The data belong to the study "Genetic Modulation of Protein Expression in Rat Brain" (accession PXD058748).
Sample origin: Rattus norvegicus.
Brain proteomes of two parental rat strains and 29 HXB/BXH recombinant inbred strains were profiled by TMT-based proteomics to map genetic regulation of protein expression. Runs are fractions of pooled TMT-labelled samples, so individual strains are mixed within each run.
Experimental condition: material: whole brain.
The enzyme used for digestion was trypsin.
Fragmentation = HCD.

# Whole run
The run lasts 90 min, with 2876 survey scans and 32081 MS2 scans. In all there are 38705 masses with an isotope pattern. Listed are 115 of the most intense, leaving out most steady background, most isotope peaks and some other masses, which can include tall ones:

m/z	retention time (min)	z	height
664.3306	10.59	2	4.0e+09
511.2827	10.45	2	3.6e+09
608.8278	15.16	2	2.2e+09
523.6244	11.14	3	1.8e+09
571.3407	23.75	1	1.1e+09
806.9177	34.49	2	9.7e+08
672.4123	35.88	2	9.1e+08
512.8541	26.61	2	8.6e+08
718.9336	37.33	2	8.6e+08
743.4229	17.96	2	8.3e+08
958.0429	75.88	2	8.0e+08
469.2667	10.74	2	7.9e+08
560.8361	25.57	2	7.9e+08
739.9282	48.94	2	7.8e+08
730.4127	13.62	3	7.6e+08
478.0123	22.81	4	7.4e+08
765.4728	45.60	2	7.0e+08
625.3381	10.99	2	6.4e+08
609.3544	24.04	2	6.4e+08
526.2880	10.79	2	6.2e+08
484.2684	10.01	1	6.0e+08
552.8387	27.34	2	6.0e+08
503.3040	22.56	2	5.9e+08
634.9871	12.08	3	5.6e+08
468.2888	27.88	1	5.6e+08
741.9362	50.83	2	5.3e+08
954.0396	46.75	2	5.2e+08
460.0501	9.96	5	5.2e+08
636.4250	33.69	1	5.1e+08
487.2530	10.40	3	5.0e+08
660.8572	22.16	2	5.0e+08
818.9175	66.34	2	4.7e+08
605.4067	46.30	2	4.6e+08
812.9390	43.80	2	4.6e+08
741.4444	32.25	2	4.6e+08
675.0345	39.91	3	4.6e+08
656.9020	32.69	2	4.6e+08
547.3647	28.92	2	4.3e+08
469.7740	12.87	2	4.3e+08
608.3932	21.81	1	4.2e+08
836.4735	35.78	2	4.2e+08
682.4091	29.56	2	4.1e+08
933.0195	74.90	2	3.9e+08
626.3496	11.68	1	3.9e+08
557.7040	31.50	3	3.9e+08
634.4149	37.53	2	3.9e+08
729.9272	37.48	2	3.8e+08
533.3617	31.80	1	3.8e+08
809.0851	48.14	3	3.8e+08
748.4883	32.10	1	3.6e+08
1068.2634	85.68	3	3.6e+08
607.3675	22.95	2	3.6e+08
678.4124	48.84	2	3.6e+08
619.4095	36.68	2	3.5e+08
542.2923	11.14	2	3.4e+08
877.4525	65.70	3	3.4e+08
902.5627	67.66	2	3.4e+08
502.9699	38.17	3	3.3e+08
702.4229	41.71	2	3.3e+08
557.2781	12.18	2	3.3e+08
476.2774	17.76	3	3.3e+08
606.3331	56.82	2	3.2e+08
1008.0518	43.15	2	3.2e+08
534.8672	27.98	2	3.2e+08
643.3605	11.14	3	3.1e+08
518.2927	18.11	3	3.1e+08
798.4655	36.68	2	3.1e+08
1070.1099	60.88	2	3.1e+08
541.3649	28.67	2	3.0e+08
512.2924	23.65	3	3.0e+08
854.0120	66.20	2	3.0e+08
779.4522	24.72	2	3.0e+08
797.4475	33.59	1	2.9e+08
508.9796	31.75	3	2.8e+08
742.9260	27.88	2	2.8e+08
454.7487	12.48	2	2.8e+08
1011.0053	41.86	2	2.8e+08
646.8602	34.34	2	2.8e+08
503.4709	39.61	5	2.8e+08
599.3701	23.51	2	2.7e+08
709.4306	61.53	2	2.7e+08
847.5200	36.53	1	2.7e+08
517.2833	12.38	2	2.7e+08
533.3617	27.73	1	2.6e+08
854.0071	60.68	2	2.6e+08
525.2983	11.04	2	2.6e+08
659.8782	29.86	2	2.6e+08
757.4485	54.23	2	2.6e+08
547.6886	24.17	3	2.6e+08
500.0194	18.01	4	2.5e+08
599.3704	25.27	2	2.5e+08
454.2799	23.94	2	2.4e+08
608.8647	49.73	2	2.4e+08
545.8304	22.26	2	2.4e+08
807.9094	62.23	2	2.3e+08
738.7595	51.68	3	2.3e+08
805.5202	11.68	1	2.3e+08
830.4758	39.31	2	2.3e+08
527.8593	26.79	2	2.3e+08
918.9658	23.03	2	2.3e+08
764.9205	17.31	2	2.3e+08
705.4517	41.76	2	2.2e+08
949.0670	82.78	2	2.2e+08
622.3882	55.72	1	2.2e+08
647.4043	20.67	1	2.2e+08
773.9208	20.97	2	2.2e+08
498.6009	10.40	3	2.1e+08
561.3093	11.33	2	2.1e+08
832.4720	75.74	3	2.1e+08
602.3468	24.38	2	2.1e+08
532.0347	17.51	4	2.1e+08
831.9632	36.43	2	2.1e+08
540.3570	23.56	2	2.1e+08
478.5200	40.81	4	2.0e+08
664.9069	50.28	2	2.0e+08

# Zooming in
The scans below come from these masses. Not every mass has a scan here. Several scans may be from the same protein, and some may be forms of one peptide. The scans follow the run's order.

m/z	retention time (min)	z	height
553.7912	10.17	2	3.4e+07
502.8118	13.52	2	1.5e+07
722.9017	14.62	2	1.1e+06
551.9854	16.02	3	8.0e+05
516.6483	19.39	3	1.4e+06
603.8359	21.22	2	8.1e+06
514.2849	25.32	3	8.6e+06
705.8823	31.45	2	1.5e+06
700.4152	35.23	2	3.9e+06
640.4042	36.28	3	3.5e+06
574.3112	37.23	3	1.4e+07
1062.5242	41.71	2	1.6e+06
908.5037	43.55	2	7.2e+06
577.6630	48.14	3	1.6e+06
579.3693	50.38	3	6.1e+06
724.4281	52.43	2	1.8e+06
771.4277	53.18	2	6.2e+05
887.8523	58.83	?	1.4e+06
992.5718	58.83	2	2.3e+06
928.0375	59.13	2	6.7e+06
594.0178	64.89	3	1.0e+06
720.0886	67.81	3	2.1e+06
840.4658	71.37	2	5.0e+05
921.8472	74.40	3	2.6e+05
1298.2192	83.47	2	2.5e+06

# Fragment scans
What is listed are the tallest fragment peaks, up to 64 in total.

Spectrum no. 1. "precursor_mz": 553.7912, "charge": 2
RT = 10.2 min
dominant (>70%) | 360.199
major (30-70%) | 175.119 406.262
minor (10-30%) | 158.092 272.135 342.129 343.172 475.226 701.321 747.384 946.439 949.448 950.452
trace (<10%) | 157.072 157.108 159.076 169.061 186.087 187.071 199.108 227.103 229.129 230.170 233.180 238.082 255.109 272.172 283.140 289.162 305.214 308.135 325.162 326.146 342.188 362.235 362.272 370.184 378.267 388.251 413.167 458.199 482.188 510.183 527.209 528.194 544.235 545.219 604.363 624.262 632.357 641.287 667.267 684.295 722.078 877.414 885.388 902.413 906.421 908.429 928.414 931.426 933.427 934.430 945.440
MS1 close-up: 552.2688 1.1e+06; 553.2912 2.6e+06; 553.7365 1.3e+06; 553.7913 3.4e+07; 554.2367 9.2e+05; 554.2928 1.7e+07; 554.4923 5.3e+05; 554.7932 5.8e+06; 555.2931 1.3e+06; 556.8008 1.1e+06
Peak annotations: 157.108 -> y1-18 | 158.092 -> y1-17 | 159.076 -> int DA-28 | 175.119 -> y1 | 186.087 -> int AN | 187.071 -> int DA | 199.108 -> int PE-28 | 227.103 -> int PE | 272.135 -> y2-17 | 289.162 -> y2 | 305.214 -> cleaved tag | 342.129 -> int PED | 342.188 -> y3-18 | 343.172 -> y3-17 | 360.199 -> y3 | 378.267 -> a1 | 406.262 -> b1 | 413.167 -> int PEDA | 458.199 -> y4-17 | 475.226 -> y4 | 527.209 -> int PEDAN | 604.363 -> a3 | 632.357 -> b3 | 684.295 -> y6-17 | 701.321 -> y6 | 747.384 -> b4
What it could be: {"[+304.2071]-TPEDANR": "very strong"}
Protein: Apoptosis-inducing factor 3 (Aifm3, D3ZF03)

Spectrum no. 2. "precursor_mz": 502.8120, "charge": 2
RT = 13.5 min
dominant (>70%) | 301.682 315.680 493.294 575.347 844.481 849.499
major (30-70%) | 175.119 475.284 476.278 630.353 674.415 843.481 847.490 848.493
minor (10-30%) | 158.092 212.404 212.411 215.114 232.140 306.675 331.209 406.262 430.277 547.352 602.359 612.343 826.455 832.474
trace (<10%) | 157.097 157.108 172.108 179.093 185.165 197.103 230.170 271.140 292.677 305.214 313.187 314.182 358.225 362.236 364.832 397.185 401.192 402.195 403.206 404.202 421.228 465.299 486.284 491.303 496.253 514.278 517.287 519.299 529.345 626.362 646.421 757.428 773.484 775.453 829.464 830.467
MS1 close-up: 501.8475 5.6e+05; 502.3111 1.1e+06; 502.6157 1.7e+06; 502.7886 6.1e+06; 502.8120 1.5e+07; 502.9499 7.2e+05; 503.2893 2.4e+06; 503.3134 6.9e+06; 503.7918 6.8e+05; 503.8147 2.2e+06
Peak annotations: 157.108 -> y1-18 | 158.092 -> y1-17 | 175.119 -> y1 | 215.114 -> y2-17 | 232.140 -> y2 | 305.214 -> cleaved tag | 313.187 -> int NVV | 314.182 -> y3-17 | 331.209 -> y3 | 362.236 -> b1 | 430.277 -> y4 | 476.278 -> b2 | 529.345 -> y5 | 547.352 -> a3 | 575.347 -> b3 | 626.362 -> y6-17 | 646.421 -> a4 | 674.415 -> b4 | 773.484 -> b5
What it could be: {"[+304.2071]-GNVVVGR": "very strong"}
Protein: NADPH:adrenodoxin oxidoreductase, mitochondrial (Fdxr, P56522)

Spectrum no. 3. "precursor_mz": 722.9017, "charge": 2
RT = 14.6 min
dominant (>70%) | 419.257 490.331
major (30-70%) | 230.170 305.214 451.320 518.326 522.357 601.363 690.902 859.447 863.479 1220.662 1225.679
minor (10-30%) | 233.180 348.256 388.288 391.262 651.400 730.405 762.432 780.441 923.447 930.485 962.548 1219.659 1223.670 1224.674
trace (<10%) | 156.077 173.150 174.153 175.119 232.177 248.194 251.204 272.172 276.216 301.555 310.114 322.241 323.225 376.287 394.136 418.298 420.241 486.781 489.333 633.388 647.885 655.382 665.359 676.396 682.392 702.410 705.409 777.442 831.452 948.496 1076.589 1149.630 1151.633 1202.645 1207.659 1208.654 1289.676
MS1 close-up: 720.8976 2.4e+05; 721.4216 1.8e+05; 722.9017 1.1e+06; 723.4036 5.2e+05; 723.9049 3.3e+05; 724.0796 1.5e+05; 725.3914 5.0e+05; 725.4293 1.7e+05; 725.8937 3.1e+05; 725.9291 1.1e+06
Peak annotations: 305.214 -> cleaved tag | 391.262 -> a1 | 419.257 -> b1 | 451.320 -> y1 | 490.331 -> a2 | 518.326 -> b2 | 522.357 -> y2 | 601.363 -> b3-64 | 633.388 -> y3-18 | 651.400 -> y3 | 665.359 -> b3 | 690.902 -> precursor-64(2+) | 730.405 -> b4-64 | 762.432 -> y4-18 | 780.441 -> y4 | 859.447 -> b5-64 | 863.479 -> y5-64 | 923.447 -> b5 | 930.485 -> b6-64 | 962.548 -> y6-64
What it could be: {"[+304.2071]-NVM[+15.9949]EEAK[+304.2071]": "very strong"}
Protein: Coatomer subunit beta' (Copb2, O35142)

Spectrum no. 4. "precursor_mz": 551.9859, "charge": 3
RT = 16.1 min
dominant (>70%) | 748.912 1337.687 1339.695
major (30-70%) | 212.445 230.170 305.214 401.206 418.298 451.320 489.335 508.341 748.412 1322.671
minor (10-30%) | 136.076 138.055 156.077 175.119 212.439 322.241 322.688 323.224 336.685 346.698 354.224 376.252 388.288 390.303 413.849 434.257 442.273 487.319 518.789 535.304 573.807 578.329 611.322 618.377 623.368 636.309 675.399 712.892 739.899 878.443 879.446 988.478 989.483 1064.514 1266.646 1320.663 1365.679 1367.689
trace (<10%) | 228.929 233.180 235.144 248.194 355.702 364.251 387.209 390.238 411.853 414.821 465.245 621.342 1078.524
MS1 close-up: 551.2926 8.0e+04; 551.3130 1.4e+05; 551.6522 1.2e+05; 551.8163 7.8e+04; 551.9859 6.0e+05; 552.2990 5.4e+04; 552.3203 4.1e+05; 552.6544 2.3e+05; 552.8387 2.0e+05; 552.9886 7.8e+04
Peak annotations: 305.214 -> cleaved tag | 390.238 -> y4(2+) | 390.303 -> a1 | 418.298 -> b1 | 451.320 -> y1 | 489.335 -> b2 | 508.341 -> y2 | 518.789 -> y7(2+) | 573.807 -> b8(2+) | 618.377 -> b3 | 623.368 -> y3 | 675.399 -> b4
What it could be: {"[+304.2071]-LAEGAERDGK[+304.2071]": "very strong"}
Protein: Coatomer subunit beta' (Copb2, O35142)

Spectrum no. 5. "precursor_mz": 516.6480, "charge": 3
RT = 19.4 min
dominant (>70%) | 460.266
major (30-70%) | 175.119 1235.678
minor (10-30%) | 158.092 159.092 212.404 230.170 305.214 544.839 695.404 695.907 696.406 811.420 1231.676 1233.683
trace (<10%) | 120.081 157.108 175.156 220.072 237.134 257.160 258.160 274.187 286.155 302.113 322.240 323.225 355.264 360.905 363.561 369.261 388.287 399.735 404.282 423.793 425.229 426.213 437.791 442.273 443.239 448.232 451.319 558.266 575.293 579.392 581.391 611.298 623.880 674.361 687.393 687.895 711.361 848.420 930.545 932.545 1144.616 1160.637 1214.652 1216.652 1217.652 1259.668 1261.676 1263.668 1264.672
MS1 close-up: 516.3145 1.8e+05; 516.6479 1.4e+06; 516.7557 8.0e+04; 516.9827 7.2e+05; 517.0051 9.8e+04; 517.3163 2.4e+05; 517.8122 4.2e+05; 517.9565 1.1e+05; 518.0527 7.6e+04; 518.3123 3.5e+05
Peak annotations: 157.108 -> y1-18 | 158.092 -> y1-17 | 159.092 -> Imm-W | 175.119 -> y1 | 237.134 -> int HV | 257.160 -> y2-17 | 258.160 -> int WV-28 | 274.187 -> y2 | 286.155 -> int WV | 302.113 -> int DW | 305.214 -> cleaved tag | 369.261 -> b1(2+) | 437.791 -> b2(2+) | 443.239 -> y3-17 | 460.266 -> y3 | 544.839 -> b4(2+) | 558.266 -> y4-17 | 575.293 -> y4 | 674.361 -> y5 | 811.420 -> y6
What it could be: {"[+304.2071]-K[+304.2071]HVDWVR": "very strong"}
Protein: Adenylyl cyclase-associated protein 1 (Cap1, Q08163)

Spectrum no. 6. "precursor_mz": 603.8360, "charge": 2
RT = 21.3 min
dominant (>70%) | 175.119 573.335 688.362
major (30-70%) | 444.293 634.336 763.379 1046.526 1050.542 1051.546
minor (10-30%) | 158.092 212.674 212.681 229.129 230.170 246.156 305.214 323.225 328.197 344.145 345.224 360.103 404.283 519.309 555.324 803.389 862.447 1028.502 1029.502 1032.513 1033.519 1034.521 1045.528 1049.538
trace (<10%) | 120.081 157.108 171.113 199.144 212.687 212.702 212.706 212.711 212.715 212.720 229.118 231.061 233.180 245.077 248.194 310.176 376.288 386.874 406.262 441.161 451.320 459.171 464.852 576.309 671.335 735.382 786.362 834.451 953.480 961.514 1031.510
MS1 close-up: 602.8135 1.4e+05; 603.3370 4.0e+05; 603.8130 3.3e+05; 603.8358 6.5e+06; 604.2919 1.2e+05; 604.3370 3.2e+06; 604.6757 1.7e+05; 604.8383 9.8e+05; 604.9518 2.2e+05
Peak annotations: 157.108 -> y1-18 | 158.092 -> y1-17 | 171.113 -> int VA | 175.119 -> y1 | 199.144 -> int VV | 229.118 -> int EV | 229.129 -> y2-17 | 231.061 -> int DD | 245.077 -> int DE | 246.156 -> y2 | 305.214 -> cleaved tag | 328.197 -> y3-17 | 344.145 -> int DEV | 345.224 -> y3 | 360.103 -> int DDE | 376.288 -> a1 | 404.283 -> b1 | 444.293 -> y4 | 459.171 -> int DDEV | 519.309 -> b2 | 555.324 -> y5-18 | 573.335 -> y5 | 634.336 -> b3 | 671.335 -> y6-17 | 688.362 -> y6 | 735.382 -> a4 | 763.379 -> b4 | 786.362 -> y7-17 | 803.389 -> y7 | 834.451 -> a5 | 862.447 -> b5 | 961.514 -> b6
What it could be: {"[+304.2071]-VDDEVVAR": "very strong"}
Protein: RAS protein activator like 1 (Rasal1, D3ZHY9)

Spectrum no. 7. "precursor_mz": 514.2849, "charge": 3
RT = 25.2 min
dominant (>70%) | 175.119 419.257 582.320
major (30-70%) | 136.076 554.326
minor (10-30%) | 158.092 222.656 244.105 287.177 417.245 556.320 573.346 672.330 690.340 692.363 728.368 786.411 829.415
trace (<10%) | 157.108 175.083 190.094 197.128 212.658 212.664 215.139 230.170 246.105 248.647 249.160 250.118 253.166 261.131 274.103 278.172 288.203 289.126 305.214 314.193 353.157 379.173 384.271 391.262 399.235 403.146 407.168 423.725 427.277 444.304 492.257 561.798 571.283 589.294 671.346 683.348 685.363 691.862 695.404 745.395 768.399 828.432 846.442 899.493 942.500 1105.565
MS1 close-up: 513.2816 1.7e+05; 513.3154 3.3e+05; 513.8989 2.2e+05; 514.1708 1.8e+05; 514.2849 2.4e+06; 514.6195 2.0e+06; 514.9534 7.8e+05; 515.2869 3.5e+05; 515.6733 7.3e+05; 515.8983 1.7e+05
Peak annotations: 136.076 -> Imm-Y | 157.108 -> y1-18 | 158.092 -> y1-17 | 175.119 -> y1 | 197.128 -> int IT-18 | 215.139 -> int IT | 222.656 -> y3(2+) | 274.103 -> int TGD | 278.172 -> y4-18(2+) | 287.177 -> y4(2+) | 305.214 -> cleaved tag | 314.193 -> y2-17 | 391.262 -> a1 | 399.235 -> int ELR | 403.146 -> int TGDE | 419.257 -> b1 | 423.725 -> y7(2+) | 427.277 -> y3-17 | 444.304 -> y3 | 554.326 -> a2 | 556.320 -> y4-17 | 561.798 -> y9(2+) | 573.346 -> y4 | 582.320 -> b2 | 671.346 -> y5-17 | 695.404 -> b3 | 728.368 -> y6-17 | 745.395 -> y6 | 828.432 -> y7-18 | 829.415 -> y7-17 | 846.442 -> y7 | 942.500 -> y8-17 | 1105.565 -> y9-17
What it could be: {"[+304.2071]-NYITGDELRR": "very strong"}
Protein: Alpha-actinin-1 (Actn1, Q9Z1P2)

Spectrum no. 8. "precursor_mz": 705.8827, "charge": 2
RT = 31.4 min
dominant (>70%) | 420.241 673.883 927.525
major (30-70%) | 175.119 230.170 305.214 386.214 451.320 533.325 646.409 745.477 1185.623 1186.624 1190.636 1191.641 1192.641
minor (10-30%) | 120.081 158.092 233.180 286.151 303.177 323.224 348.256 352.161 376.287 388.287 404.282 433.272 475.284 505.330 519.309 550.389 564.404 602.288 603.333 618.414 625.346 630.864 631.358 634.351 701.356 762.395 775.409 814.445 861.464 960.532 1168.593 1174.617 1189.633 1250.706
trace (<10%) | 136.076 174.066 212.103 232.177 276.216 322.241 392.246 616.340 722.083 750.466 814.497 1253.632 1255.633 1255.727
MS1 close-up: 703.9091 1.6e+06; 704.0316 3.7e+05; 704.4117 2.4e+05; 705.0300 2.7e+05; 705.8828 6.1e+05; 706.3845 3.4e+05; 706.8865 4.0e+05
Peak annotations: 158.092 -> y1-17 | 175.119 -> y1 | 286.151 -> y2-17 | 303.177 -> y2 | 305.214 -> cleaved tag | 386.214 -> y3-64 | 392.246 -> a1 | 420.241 -> b1 | 505.330 -> a2 | 533.325 -> b2 | 602.288 -> y5-64 | 618.414 -> a3 | 646.409 -> b3 | 673.883 -> precursor-64(2+) | 701.356 -> y6-64 | 745.477 -> b4 | 814.445 -> y7-64 | 814.497 -> b5-18 | 927.525 -> y8-64
What it could be: {"[+304.2071]-DLIVSEM[+15.9949]QR": "very strong"}
Protein: Rho guanine nucleotide exchange factor 11 (Arhgef11, Q9ES67)

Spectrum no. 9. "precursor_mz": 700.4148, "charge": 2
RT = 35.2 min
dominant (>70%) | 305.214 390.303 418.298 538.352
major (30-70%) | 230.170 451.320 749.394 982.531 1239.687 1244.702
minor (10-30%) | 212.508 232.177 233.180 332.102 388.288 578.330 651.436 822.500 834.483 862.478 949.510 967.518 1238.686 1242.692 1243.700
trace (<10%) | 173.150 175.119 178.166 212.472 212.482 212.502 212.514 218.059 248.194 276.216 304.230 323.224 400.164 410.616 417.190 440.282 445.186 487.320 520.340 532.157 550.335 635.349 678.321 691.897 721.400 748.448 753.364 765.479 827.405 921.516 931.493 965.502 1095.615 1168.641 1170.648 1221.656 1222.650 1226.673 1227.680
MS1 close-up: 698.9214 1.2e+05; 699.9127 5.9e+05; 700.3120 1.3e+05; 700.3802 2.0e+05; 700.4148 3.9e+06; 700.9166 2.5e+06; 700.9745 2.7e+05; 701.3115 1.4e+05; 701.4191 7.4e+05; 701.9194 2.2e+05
Peak annotations: 218.059 -> int C[+57.0215]G | 305.214 -> cleaved tag | 332.102 -> int C[+57.0215]GN | 390.303 -> a1 | 418.298 -> b1 | 445.186 -> int C[+57.0215]GNL | 451.320 -> y1 | 520.340 -> y2-18 | 538.352 -> y2 | 550.335 -> a2 | 578.330 -> b2 | 635.349 -> b3 | 651.436 -> y3 | 691.897 -> precursor-17(2+) | 721.400 -> a4 | 748.448 -> y4-17 | 749.394 -> b4 | 765.479 -> y4 | 822.500 -> y5 | 834.483 -> a5 | 862.478 -> b5 | 921.516 -> a6 | 931.493 -> b6-18 | 949.510 -> b6 | 965.502 -> y6-17 | 982.531 -> y6
What it could be: {"[+304.2071]-IC[+57.0215]GNLSK[+304.2071]": "very strong"}
Protein: Vitamin D-binding protein (Gc, P04276)

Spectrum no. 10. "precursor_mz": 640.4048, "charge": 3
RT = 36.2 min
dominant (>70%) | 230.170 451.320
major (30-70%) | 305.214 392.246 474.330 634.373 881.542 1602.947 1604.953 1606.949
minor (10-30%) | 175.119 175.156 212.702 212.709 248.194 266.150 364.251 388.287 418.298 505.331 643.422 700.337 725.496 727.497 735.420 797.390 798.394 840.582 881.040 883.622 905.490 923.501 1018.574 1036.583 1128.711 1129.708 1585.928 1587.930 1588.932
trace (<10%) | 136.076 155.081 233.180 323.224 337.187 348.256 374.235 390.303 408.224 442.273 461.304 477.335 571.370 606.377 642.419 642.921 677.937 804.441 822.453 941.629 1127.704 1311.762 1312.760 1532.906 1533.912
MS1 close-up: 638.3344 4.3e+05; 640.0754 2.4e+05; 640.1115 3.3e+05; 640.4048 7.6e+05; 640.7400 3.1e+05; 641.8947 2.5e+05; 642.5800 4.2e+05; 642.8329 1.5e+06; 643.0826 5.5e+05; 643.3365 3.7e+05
Peak annotations: 305.214 -> cleaved tag | 364.251 -> a1 | 392.246 -> b1 | 451.320 -> y1 | 477.335 -> a2 | 505.331 -> b2 | 606.377 -> a3 | 634.373 -> b3 | 643.422 -> y6(2+) | 735.420 -> b4 | 804.441 -> b5-18 | 822.453 -> b5 | 883.622 -> y2 | 905.490 -> b6-18 | 923.501 -> b6 | 1018.574 -> b7-18 | 1036.583 -> b7
What it could be: {"[+304.2071]-SLETSTIK[+304.2071]K[+304.2071]": "very strong"}
Protein: RAS protein activator like 1 (Rasal1, D3ZHY9)

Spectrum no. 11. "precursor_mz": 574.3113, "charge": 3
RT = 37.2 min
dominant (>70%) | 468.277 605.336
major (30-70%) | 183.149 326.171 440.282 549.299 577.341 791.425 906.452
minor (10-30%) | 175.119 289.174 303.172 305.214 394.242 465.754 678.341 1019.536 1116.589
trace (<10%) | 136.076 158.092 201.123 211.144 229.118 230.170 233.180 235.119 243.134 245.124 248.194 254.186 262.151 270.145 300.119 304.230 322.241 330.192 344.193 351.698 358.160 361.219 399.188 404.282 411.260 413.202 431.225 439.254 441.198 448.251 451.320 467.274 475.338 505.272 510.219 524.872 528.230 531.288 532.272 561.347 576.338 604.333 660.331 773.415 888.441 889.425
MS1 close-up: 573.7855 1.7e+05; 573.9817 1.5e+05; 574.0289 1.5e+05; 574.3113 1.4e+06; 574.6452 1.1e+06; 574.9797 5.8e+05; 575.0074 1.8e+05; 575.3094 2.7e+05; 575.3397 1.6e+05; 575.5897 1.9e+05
Peak annotations: 136.076 -> Imm-Y | 158.092 -> y1-17 | 175.119 -> y1 | 183.149 -> int PI-28 | 201.123 -> int ID-28 | 211.144 -> int PI | 229.118 -> int ID | 235.119 -> int HP | 243.134 -> int IE | 245.124 -> y2-17 | 262.151 -> y2 | 303.172 -> b2(2+) | 305.214 -> cleaved tag | 326.171 -> int PID | 344.193 -> y3-17 | 351.698 -> b3(2+) | 358.160 -> int DIE | 361.219 -> y3 | 431.225 -> y4-17 | 439.254 -> int PIDI | 440.282 -> a1 | 448.251 -> y4 | 465.754 -> b5(2+) | 468.277 -> b1 | 531.288 -> y5-18 | 532.272 -> y5-17 | 549.299 -> y5 | 577.341 -> a2 | 605.336 -> b2 | 660.331 -> y6-18 | 678.341 -> y6 | 773.415 -> y7-18 | 791.425 -> y7 | 888.441 -> y8-18 | 889.425 -> y8-17 | 906.452 -> y8 | 1019.536 -> y9 | 1116.589 -> y10
What it could be: {"[+304.2071]-YHPIDIETSVSR": "very strong"}
Protein: Disco-interacting protein 2 homolog B (Dip2b, A0ABK0M0J6)

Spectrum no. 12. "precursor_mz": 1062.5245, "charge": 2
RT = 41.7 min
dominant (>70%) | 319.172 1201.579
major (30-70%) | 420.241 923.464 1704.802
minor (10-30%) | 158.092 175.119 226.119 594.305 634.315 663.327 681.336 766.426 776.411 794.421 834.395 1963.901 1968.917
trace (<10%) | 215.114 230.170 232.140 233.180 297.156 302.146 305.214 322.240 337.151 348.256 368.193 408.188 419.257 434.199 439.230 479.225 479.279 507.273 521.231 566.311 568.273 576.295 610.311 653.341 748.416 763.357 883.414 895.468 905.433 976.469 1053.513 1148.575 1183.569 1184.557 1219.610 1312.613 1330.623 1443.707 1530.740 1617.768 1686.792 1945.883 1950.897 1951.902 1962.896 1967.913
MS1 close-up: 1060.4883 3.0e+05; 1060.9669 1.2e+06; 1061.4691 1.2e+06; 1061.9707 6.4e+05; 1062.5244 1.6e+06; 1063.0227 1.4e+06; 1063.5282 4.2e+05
Peak annotations: 158.092 -> y1-17 | 175.119 -> y1 | 215.114 -> y2-17 | 226.119 -> int PQ | 232.140 -> y2 | 297.156 -> int PQA | 302.146 -> y3-17 | 305.214 -> cleaved tag | 319.172 -> y3 | 368.193 -> int PQAA | 420.241 -> b1 | 434.199 -> y4 | 439.230 -> int PQAAA | 479.279 -> a2 | 507.273 -> b2 | 521.231 -> y5 | 566.311 -> a3 | 568.273 -> int PQAAAE | 576.295 -> b3-18 | 594.305 -> b3 | 634.315 -> y6 | 653.341 -> a4 | 663.327 -> b4-18 | 681.336 -> b4 | 763.357 -> y7 | 766.426 -> a5 | 776.411 -> b5-18 | 794.421 -> b5 | 834.395 -> y8 | 895.468 -> a6 | 905.433 -> y9 | 923.464 -> b6 | 976.469 -> y10 | 1053.513 -> precursor-18(2+) | 1148.575 -> b8 | 1183.569 -> y12-18 | 1184.557 -> y12-17 | 1201.579 -> y12 | 1219.610 -> b9 | 1312.613 -> y13-18 | 1330.623 -> y13 | 1443.707 -> y14 | 1530.740 -> y15 | 1617.768 -> y16 | 1686.792 -> y17-18 | 1704.802 -> y17
What it could be: {"[+304.2071]-DSSSLEPQAAAELSDSGR": "very strong"}
Protein: (E3-independent) E2 ubiquitin-conjugating enzyme (Ube2o, A0A8I6A0W6)

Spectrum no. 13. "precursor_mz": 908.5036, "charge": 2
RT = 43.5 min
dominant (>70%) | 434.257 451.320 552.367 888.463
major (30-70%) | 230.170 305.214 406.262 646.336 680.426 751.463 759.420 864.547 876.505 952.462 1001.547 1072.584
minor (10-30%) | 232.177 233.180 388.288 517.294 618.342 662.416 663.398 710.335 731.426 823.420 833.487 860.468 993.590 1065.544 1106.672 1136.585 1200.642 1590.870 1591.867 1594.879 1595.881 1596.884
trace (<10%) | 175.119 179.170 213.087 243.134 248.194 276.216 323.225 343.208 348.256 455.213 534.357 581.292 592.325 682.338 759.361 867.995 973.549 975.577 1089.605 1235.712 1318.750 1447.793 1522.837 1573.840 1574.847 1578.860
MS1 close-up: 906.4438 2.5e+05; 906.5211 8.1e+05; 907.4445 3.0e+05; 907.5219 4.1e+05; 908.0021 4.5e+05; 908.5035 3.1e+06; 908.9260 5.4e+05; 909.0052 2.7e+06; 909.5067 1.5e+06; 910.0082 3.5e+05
Peak annotations: 243.134 -> int EL | 305.214 -> cleaved tag | 406.262 -> a1 | 434.257 -> b1 | 451.320 -> y1 | 517.294 -> b2-64 | 534.357 -> y2-18 | 552.367 -> y2 | 581.292 -> b2 | 646.336 -> b3-64 | 662.416 -> y3-18 | 663.398 -> y3-17 | 680.426 -> y3 | 682.338 -> a3 | 710.335 -> b3 | 751.463 -> y4 | 759.420 -> b4-64 | 823.420 -> b4 | 864.547 -> y5 | 876.505 -> precursor-64(2+) | 888.463 -> b5-64 | 952.462 -> b5 | 975.577 -> y6-18 | 993.590 -> y6 | 1001.547 -> b6-64 | 1065.544 -> b6 | 1072.584 -> b7-64 | 1106.672 -> y7 | 1136.585 -> b7 | 1200.642 -> b8-64 | 1235.712 -> y8 | 1318.750 -> y9-64
What it could be: {"[+304.2071]-EM[+15.9949]ELELAQTK[+304.2071]": "very strong"}
Protein: RAB GTPase activating protein 1-like (Rabgap1l, A0A8I6AXS5)

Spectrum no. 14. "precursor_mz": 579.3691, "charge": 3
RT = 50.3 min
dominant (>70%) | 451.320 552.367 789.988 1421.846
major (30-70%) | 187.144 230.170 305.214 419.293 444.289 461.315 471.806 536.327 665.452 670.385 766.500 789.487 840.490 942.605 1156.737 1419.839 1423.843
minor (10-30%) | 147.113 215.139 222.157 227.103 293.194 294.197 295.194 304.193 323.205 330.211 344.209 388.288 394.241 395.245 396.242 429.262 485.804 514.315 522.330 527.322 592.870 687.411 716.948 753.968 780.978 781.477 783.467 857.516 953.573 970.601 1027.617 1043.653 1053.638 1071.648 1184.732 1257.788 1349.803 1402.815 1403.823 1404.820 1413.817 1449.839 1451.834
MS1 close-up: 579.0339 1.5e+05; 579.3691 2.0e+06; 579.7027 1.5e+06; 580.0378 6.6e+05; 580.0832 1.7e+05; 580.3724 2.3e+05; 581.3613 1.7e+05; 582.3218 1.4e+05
Peak annotations: 305.214 -> cleaved tag | 344.209 -> b3(2+) | 429.262 -> b5(2+) | 451.320 -> y1 | 461.315 -> b1 | 485.804 -> b6(2+) | 527.322 -> b7-18(2+) | 536.327 -> b7(2+) | 552.367 -> y2 | 592.870 -> b8(2+) | 665.452 -> y3 | 670.385 -> b3-17 | 687.411 -> b3 | 766.500 -> y4 | 783.467 -> b4-17 | 840.490 -> b5-17 | 857.516 -> b5 | 942.605 -> a6 | 953.573 -> b6-17 | 970.601 -> b6 | 1043.653 -> a7 | 1053.638 -> b7-18 | 1071.648 -> b7 | 1156.737 -> a8 | 1184.732 -> b8
What it could be: {"[+304.2071]-RPELGITLTK[+304.2071]": "very strong"}
Protein: Glycogenin-1 (Gyg1, O08730)

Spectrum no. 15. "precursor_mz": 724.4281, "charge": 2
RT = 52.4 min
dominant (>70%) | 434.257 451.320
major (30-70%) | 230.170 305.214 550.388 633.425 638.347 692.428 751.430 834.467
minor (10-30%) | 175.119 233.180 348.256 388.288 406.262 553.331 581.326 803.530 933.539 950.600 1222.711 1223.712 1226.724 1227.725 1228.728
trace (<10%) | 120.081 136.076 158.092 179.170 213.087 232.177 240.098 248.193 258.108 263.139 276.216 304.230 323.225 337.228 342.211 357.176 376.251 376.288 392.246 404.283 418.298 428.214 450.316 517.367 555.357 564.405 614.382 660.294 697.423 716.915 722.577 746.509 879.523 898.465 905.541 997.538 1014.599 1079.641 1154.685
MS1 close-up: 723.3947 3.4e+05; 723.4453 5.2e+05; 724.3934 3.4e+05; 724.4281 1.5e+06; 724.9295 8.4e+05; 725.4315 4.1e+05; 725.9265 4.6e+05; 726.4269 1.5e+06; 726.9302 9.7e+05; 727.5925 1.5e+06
Peak annotations: 120.081 -> Imm-F | 305.214 -> cleaved tag | 406.262 -> a1 | 434.257 -> b1 | 451.320 -> y1 | 550.388 -> y2 | 553.331 -> a2 | 581.326 -> b2 | 633.425 -> y3-64 | 638.347 -> b3 | 692.428 -> precursor-64(2+) | 697.423 -> y3 | 746.509 -> y4-64 | 751.430 -> b4 | 803.530 -> y5-64 | 834.467 -> b5-64 | 898.465 -> b5 | 933.539 -> b6-64 | 950.600 -> y6-64 | 997.538 -> b6 | 1014.599 -> y6
What it could be: {"[+304.2071]-EFGIM[+15.9949]VK[+304.2071]": "very strong"}
Protein: Protein argonaute-2 (Ago2, Q9QZ81)

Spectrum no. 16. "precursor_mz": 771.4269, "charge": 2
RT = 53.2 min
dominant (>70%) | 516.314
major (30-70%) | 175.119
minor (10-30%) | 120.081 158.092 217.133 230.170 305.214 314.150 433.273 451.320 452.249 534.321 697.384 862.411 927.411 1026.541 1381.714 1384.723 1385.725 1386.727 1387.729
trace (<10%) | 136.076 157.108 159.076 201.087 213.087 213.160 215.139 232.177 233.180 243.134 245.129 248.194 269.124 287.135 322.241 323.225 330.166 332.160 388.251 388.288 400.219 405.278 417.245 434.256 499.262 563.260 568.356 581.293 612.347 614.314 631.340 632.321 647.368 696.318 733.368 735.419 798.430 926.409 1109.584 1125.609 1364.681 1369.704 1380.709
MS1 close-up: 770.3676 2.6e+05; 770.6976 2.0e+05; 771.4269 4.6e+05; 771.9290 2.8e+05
Peak annotations: 136.076 -> Imm-Y | 157.108 -> y1-18 | 158.092 -> y1-17 | 175.119 -> y1 | 287.135 -> y2-17 | 305.214 -> cleaved tag | 330.166 -> int TLD | 400.219 -> y3-17 | 405.278 -> a1 | 417.245 -> y3 | 433.273 -> b1 | 516.314 -> y4 | 534.321 -> b2 | 614.314 -> y5-17 | 631.340 -> y5 | 697.384 -> b3 | 798.430 -> b4 | 1026.541 -> b6 | 1109.584 -> y9 | 1125.609 -> b7
What it could be: {"[+304.2071]-QTYTLDVLER": "very strong"}
Protein: Fibroblast growth factor receptor (Fgfr3, A0A0G2K210)

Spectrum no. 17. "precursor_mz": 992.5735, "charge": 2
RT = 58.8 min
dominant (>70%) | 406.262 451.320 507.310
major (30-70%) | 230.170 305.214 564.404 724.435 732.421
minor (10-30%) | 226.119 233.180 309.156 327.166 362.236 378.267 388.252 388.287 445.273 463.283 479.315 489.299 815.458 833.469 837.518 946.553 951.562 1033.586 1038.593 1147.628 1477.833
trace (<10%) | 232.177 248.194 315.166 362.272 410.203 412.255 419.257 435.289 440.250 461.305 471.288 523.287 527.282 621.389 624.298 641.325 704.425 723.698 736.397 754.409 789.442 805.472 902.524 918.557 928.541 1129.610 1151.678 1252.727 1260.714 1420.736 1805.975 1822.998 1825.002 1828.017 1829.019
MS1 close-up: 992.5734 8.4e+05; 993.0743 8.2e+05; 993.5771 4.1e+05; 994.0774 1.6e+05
Peak annotations: 226.119 -> int PQ | 305.214 -> cleaved tag | 309.156 -> int TPQ-18 | 315.166 -> int LSN | 327.166 -> int TPQ | 378.267 -> a1 | 406.262 -> b1 | 440.250 -> int PQTL | 451.320 -> y1 | 479.315 -> a2 | 489.299 -> b2-18 | 507.310 -> b2 | 527.282 -> int PQTLS | 564.404 -> y2 | 641.325 -> int PQTLSN | 704.425 -> a4 | 724.435 -> y3 | 732.421 -> b4 | 805.472 -> a5 | 815.458 -> b5-18 | 833.469 -> b5 | 837.518 -> y4 | 918.557 -> a6 | 928.541 -> b6-18 | 946.553 -> b6 | 951.562 -> y5 | 1033.586 -> b7 | 1038.593 -> y6 | 1129.610 -> b8-18 | 1147.628 -> b8 | 1151.678 -> y7 | 1252.727 -> y8 | 1260.714 -> b9 | 1420.736 -> b10 | 1477.833 -> y10
What it could be: {"[+304.2071]-TTPQTLSNLC[+57.0215]LK[+304.2071]": "very strong"}
Protein: Protein argonaute-2 (Ago2, Q9QZ81)

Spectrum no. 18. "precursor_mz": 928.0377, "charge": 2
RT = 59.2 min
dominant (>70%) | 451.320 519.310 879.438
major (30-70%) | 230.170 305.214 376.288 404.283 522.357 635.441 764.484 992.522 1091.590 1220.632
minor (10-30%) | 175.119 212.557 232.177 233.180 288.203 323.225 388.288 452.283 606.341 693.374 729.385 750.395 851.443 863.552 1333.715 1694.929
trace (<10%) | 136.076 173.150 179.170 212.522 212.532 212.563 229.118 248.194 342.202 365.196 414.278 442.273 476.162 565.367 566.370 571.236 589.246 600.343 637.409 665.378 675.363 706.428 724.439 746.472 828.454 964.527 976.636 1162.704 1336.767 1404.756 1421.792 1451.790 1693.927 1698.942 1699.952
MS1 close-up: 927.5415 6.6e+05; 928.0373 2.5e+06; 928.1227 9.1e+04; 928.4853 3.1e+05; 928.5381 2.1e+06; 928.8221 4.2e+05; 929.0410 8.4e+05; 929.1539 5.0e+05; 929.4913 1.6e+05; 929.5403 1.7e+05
Peak annotations: 229.118 -> int VE | 305.214 -> cleaved tag | 342.202 -> int EIV | 376.288 -> a1 | 404.283 -> b1 | 451.320 -> y1 | 519.310 -> b2 | 522.357 -> y2 | 606.341 -> b3 | 635.441 -> y3 | 665.378 -> a4 | 675.363 -> b4-18 | 693.374 -> b4 | 746.472 -> y4-18 | 750.395 -> b5 | 764.484 -> y4 | 851.443 -> a6 | 863.552 -> y5 | 879.438 -> b6 | 964.527 -> a7 | 976.636 -> y6 | 992.522 -> b7 | 1091.590 -> b8 | 1162.704 -> y8 | 1220.632 -> b9 | 1333.715 -> b10 | 1336.767 -> y10 | 1404.756 -> b11 | 1451.790 -> y11
What it could be: {"[+304.2071]-VDSSGEIVELAK[+304.2071]": "very strong"}
Protein: MYG1 exonuclease (Myg1, Q641W2)

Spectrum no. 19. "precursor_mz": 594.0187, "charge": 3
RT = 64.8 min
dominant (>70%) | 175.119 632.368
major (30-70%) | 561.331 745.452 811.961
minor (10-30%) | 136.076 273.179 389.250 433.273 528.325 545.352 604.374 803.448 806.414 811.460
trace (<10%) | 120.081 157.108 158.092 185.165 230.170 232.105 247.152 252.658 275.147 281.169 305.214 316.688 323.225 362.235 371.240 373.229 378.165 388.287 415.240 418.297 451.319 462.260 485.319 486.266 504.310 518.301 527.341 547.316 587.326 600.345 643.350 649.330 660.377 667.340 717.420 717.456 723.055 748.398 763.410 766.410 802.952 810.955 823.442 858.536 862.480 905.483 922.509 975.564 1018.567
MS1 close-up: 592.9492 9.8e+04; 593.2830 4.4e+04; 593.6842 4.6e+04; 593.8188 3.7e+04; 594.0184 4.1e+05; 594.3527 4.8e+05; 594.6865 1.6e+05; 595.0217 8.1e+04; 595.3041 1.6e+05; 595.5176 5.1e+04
Peak annotations: 136.076 -> Imm-Y | 157.108 -> y1-18 | 158.092 -> y1-17 | 175.119 -> y1 | 273.179 -> y4(2+) | 305.214 -> cleaved tag | 362.235 -> b1 | 371.240 -> int ITR | 378.165 -> int VYD | 415.240 -> y3-17 | 433.273 -> b2 | 486.266 -> int DITR | 504.310 -> b3 | 518.301 -> y8(2+) | 527.341 -> y4-18 | 528.325 -> y4-17 | 545.352 -> y4 | 561.331 -> b4 | 604.374 -> a5 | 632.368 -> b5 | 643.350 -> y5-17 | 660.377 -> y5 | 717.456 -> a6 | 745.452 -> b6 | 806.414 -> y6-17 | 823.442 -> y6 | 858.536 -> b7 | 905.483 -> y7-17 | 922.509 -> y7 | 1018.567 -> y8-17
What it could be: {"[+304.2071]-GAAGALLVYDITRR": "very strong"}
Protein: Ras-related protein Rab-2A (Rab2a, P05712)

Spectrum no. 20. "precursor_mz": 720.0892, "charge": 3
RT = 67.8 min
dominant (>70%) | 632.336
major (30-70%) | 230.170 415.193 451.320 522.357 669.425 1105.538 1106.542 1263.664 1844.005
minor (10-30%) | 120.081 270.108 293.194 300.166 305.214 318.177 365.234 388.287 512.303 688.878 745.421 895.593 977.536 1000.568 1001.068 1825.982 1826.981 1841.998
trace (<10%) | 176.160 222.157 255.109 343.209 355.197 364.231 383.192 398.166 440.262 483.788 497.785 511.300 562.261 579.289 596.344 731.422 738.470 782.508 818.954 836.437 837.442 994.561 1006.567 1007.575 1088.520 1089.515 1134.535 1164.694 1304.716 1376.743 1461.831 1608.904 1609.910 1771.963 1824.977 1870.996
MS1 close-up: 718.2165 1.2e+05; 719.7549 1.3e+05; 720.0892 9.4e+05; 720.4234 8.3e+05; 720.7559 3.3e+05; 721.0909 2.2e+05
Peak annotations: 120.081 -> Imm-F | 270.108 -> int PGD | 300.166 -> b2 | 305.214 -> cleaved tag | 383.192 -> int PGDL | 398.166 -> b3-17 | 415.193 -> b3 | 451.320 -> y1 | 497.785 -> b5(2+) | 522.357 -> y2 | 562.261 -> b4 | 632.336 -> b8(2+) | 669.425 -> y3 | 688.878 -> b9(2+) | 745.421 -> b10(2+) | 782.508 -> y4 | 818.954 -> b11(2+) | 895.593 -> y5 | 977.536 -> b5-17 | 994.561 -> b5 | 1164.694 -> y8 | 1263.664 -> b8 | 1376.743 -> b9
What it could be: {"[+42.0106]-TRDFK[+304.2071]PGDLIFAK[+304.2071]": "very strong"}
Protein: PC4 and SFRS1-interacting protein (Psip1, Q812D1)

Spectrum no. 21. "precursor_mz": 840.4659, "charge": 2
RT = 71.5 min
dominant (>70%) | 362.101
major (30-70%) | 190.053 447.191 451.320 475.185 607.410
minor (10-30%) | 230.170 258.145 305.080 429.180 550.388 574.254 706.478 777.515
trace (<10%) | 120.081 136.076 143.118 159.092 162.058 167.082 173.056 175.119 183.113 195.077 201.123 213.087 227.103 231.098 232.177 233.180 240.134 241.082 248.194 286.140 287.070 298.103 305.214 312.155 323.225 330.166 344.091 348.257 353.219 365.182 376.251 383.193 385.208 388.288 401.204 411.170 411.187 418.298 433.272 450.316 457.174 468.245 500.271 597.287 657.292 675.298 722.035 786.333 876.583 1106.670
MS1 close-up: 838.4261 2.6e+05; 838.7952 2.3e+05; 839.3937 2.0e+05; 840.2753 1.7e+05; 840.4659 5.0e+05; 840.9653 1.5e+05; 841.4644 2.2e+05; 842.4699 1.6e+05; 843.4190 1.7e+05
Peak annotations: 162.058 -> a1 | 173.056 -> int DG | 183.113 -> int VT-18 | 190.053 -> b1 | 201.123 -> int VT | 213.087 -> int TE-18 | 231.098 -> int TE | 241.082 -> b2-64 | 286.140 -> int DGI | 287.070 -> b2-18 | 298.103 -> b3-64 | 305.080 -> b2 | 305.214 -> cleaved tag | 312.155 -> int VTE-18 | 330.166 -> int VTE | 344.091 -> b3-18 | 362.101 -> b3 | 385.208 -> int DGIV | 401.204 -> int TEVA | 411.187 -> b4-64 | 447.191 -> a4 | 451.320 -> y1 | 457.174 -> b4-18 | 475.185 -> b4 | 550.388 -> y2 | 574.254 -> b5 | 607.410 -> y3 | 657.292 -> b6-18 | 675.298 -> b6 | 706.478 -> y4 | 777.515 -> y5 | 786.333 -> b7-18 | 876.583 -> y6 | 1106.670 -> y8
What it could be: {"[+42.0106]-M[+15.9949]DGIVTEVAVGVK[+304.2071]": "very strong"}
Protein: Polypyrimidine tract-binding protein 2 (Ptbp2, Q66H20)

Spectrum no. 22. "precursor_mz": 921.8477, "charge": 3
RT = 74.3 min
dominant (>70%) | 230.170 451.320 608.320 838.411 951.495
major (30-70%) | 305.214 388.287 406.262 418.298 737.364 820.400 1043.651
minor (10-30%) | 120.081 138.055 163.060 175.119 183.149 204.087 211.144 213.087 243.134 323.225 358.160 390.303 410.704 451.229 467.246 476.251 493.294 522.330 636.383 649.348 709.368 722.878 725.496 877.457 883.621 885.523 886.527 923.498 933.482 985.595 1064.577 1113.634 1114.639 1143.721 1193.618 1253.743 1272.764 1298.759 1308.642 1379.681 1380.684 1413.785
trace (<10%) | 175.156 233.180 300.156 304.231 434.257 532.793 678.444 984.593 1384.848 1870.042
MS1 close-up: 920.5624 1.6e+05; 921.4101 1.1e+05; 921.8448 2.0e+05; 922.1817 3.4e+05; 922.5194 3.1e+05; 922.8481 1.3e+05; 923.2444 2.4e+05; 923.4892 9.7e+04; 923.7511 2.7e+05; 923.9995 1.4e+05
Peak annotations: 243.134 -> int LE | 300.156 -> int DAI | 305.214 -> cleaved tag | 358.160 -> int LED | 406.262 -> b1 | 451.320 -> y1 | 493.294 -> b2 | 522.330 -> y3(2+) | 608.320 -> b3 | 636.383 -> y5(2+) | 709.368 -> a4 | 737.364 -> b4 | 820.400 -> b5-18 | 838.411 -> b5 | 883.621 -> y2 | 923.498 -> a6 | 933.482 -> b6-18 | 951.495 -> b6 | 1043.651 -> y3 | 1064.577 -> b7 | 1193.618 -> b8 | 1253.743 -> y5-18 | 1308.642 -> b9 | 1379.681 -> b10 | 1380.684 -> b10 M+1 | 1384.848 -> y6
What it could be: {"[+304.2071]-TSDETLLEDAIEVC[+57.0215]K[+304.2071]K[+304.2071]": "very strong"}
Protein: Ubiquitin carboxyl-terminal hydrolase isozyme L3 (Uchl3, Q91Y78)

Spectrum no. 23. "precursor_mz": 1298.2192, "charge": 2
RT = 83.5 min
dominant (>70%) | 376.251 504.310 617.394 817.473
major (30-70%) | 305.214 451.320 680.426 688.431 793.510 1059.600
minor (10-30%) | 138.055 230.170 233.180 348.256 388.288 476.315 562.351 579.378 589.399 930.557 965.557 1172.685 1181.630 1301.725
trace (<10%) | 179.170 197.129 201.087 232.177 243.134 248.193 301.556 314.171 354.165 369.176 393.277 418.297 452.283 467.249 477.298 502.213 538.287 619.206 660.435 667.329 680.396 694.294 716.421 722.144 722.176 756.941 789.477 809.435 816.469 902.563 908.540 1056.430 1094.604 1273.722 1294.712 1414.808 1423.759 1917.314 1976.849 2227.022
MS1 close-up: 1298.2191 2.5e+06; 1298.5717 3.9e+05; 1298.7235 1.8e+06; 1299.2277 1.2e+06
Peak annotations: 201.087 -> int AE | 243.134 -> int EL | 305.214 -> cleaved tag | 314.171 -> int LAE | 348.256 -> a1 | 376.251 -> b1 | 451.320 -> y1 | 476.315 -> a2 | 504.310 -> b2 | 562.351 -> y2-17 | 579.378 -> y2 | 589.399 -> a3 | 617.394 -> b3 | 660.435 -> a4 | 680.426 -> y3 | 688.431 -> b4 | 789.477 -> a5 | 793.510 -> y4 | 817.473 -> b5 | 902.563 -> a6 | 908.540 -> y5 | 930.557 -> b6 | 965.557 -> y6 | 1059.600 -> b7 | 1094.604 -> y7 | 1172.685 -> b8 | 1181.630 -> y8 | 1294.712 -> y9 | 1301.725 -> b9 | 1414.808 -> b10 | 1423.759 -> y10
What it could be: {"[+304.2071]-AQLAELELELSEGDITQK[+304.2071]": "very strong"}
Protein: Disco-interacting protein 2 homolog B (Dip2b, A0ABK0M0J6)

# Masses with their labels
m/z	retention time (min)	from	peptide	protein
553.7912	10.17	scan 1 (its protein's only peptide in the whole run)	[+304.2071]-TPEDANR	Aifm3 (rests on one peptide)
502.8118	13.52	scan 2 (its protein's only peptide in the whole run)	[+304.2071]-GNVVVGR	Fdxr (rests on one peptide)
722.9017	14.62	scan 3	[+304.2071]-NVM[+15.9949]EEAK[+304.2071]	Copb2
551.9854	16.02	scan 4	[+304.2071]-LAEGAERDGK[+304.2071]	Copb2
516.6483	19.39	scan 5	[+304.2071]-K[+304.2071]HVDWVR	Cap1
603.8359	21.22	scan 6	[+304.2071]-VDDEVVAR	Rasal1
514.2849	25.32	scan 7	[+304.2071]-NYITGDELRR	Actn1
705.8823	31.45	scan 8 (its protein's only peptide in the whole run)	[+304.2071]-DLIVSEM[+15.9949]QR	Arhgef11 (rests on one peptide)
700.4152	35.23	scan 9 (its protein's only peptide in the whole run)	[+304.2071]-IC[+57.0215]GNLSK[+304.2071]	Gc (rests on one peptide)
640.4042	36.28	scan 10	[+304.2071]-SLETSTIK[+304.2071]K[+304.2071]	Rasal1
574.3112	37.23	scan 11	[+304.2071]-YHPIDIETSVSR	Dip2b
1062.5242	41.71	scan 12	[+304.2071]-DSSSLEPQAAAELSDSGR	Ube2o
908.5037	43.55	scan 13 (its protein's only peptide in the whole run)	[+304.2071]-EM[+15.9949]ELELAQTK[+304.2071]	Rabgap1l (rests on one peptide)
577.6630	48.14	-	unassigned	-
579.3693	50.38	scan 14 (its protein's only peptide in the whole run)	[+304.2071]-RPELGITLTK[+304.2071]	Gyg1 (rests on one peptide)
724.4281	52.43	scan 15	[+304.2071]-EFGIM[+15.9949]VK[+304.2071]	Ago2
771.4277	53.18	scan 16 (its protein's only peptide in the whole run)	[+304.2071]-QTYTLDVLER	Fgfr3 (rests on one peptide)
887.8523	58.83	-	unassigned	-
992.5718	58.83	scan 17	[+304.2071]-TTPQTLSNLC[+57.0215]LK[+304.2071]	Ago2
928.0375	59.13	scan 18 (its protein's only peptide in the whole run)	[+304.2071]-VDSSGEIVELAK[+304.2071]	Myg1 (rests on one peptide)
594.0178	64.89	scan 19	[+304.2071]-GAAGALLVYDITRR	Rab2a
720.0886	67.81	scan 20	[+42.0106]-TRDFK[+304.2071]PGDLIFAK[+304.2071]	Psip1
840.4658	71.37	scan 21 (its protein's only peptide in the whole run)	[+42.0106]-M[+15.9949]DGIVTEVAVGVK[+304.2071]	Ptbp2 (rests on one peptide)
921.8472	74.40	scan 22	[+304.2071]-TSDETLLEDAIEVC[+57.0215]K[+304.2071]K[+304.2071]	Uchl3
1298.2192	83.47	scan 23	[+304.2071]-AQLAELELELSEGDITQK[+304.2071]	Dip2b

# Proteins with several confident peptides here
- Scans 3 and 4: 2 peptides of Coatomer subunit beta' (Copb2, O35142). These scans cover residues 715-724 and 834-840 of its 905 residues.
- Scans 6 and 10: 2 peptides of RAS protein activator like 1 (Rasal1, D3ZHY9). These scans cover residues 34-41 and 166-174 of its 801 residues.
- Scans 11 and 23: 2 peptides of Disco-interacting protein 2 homolog B (Dip2b, A0ABK0M0J6). These scans cover residues 22-39 and 1516-1527 of its 1618 residues.
- Scans 15 and 17: 2 peptides of Protein argonaute-2 (Ago2, Q9QZ81). These scans cover residues 397-403 and 556-567 of its 860 residues.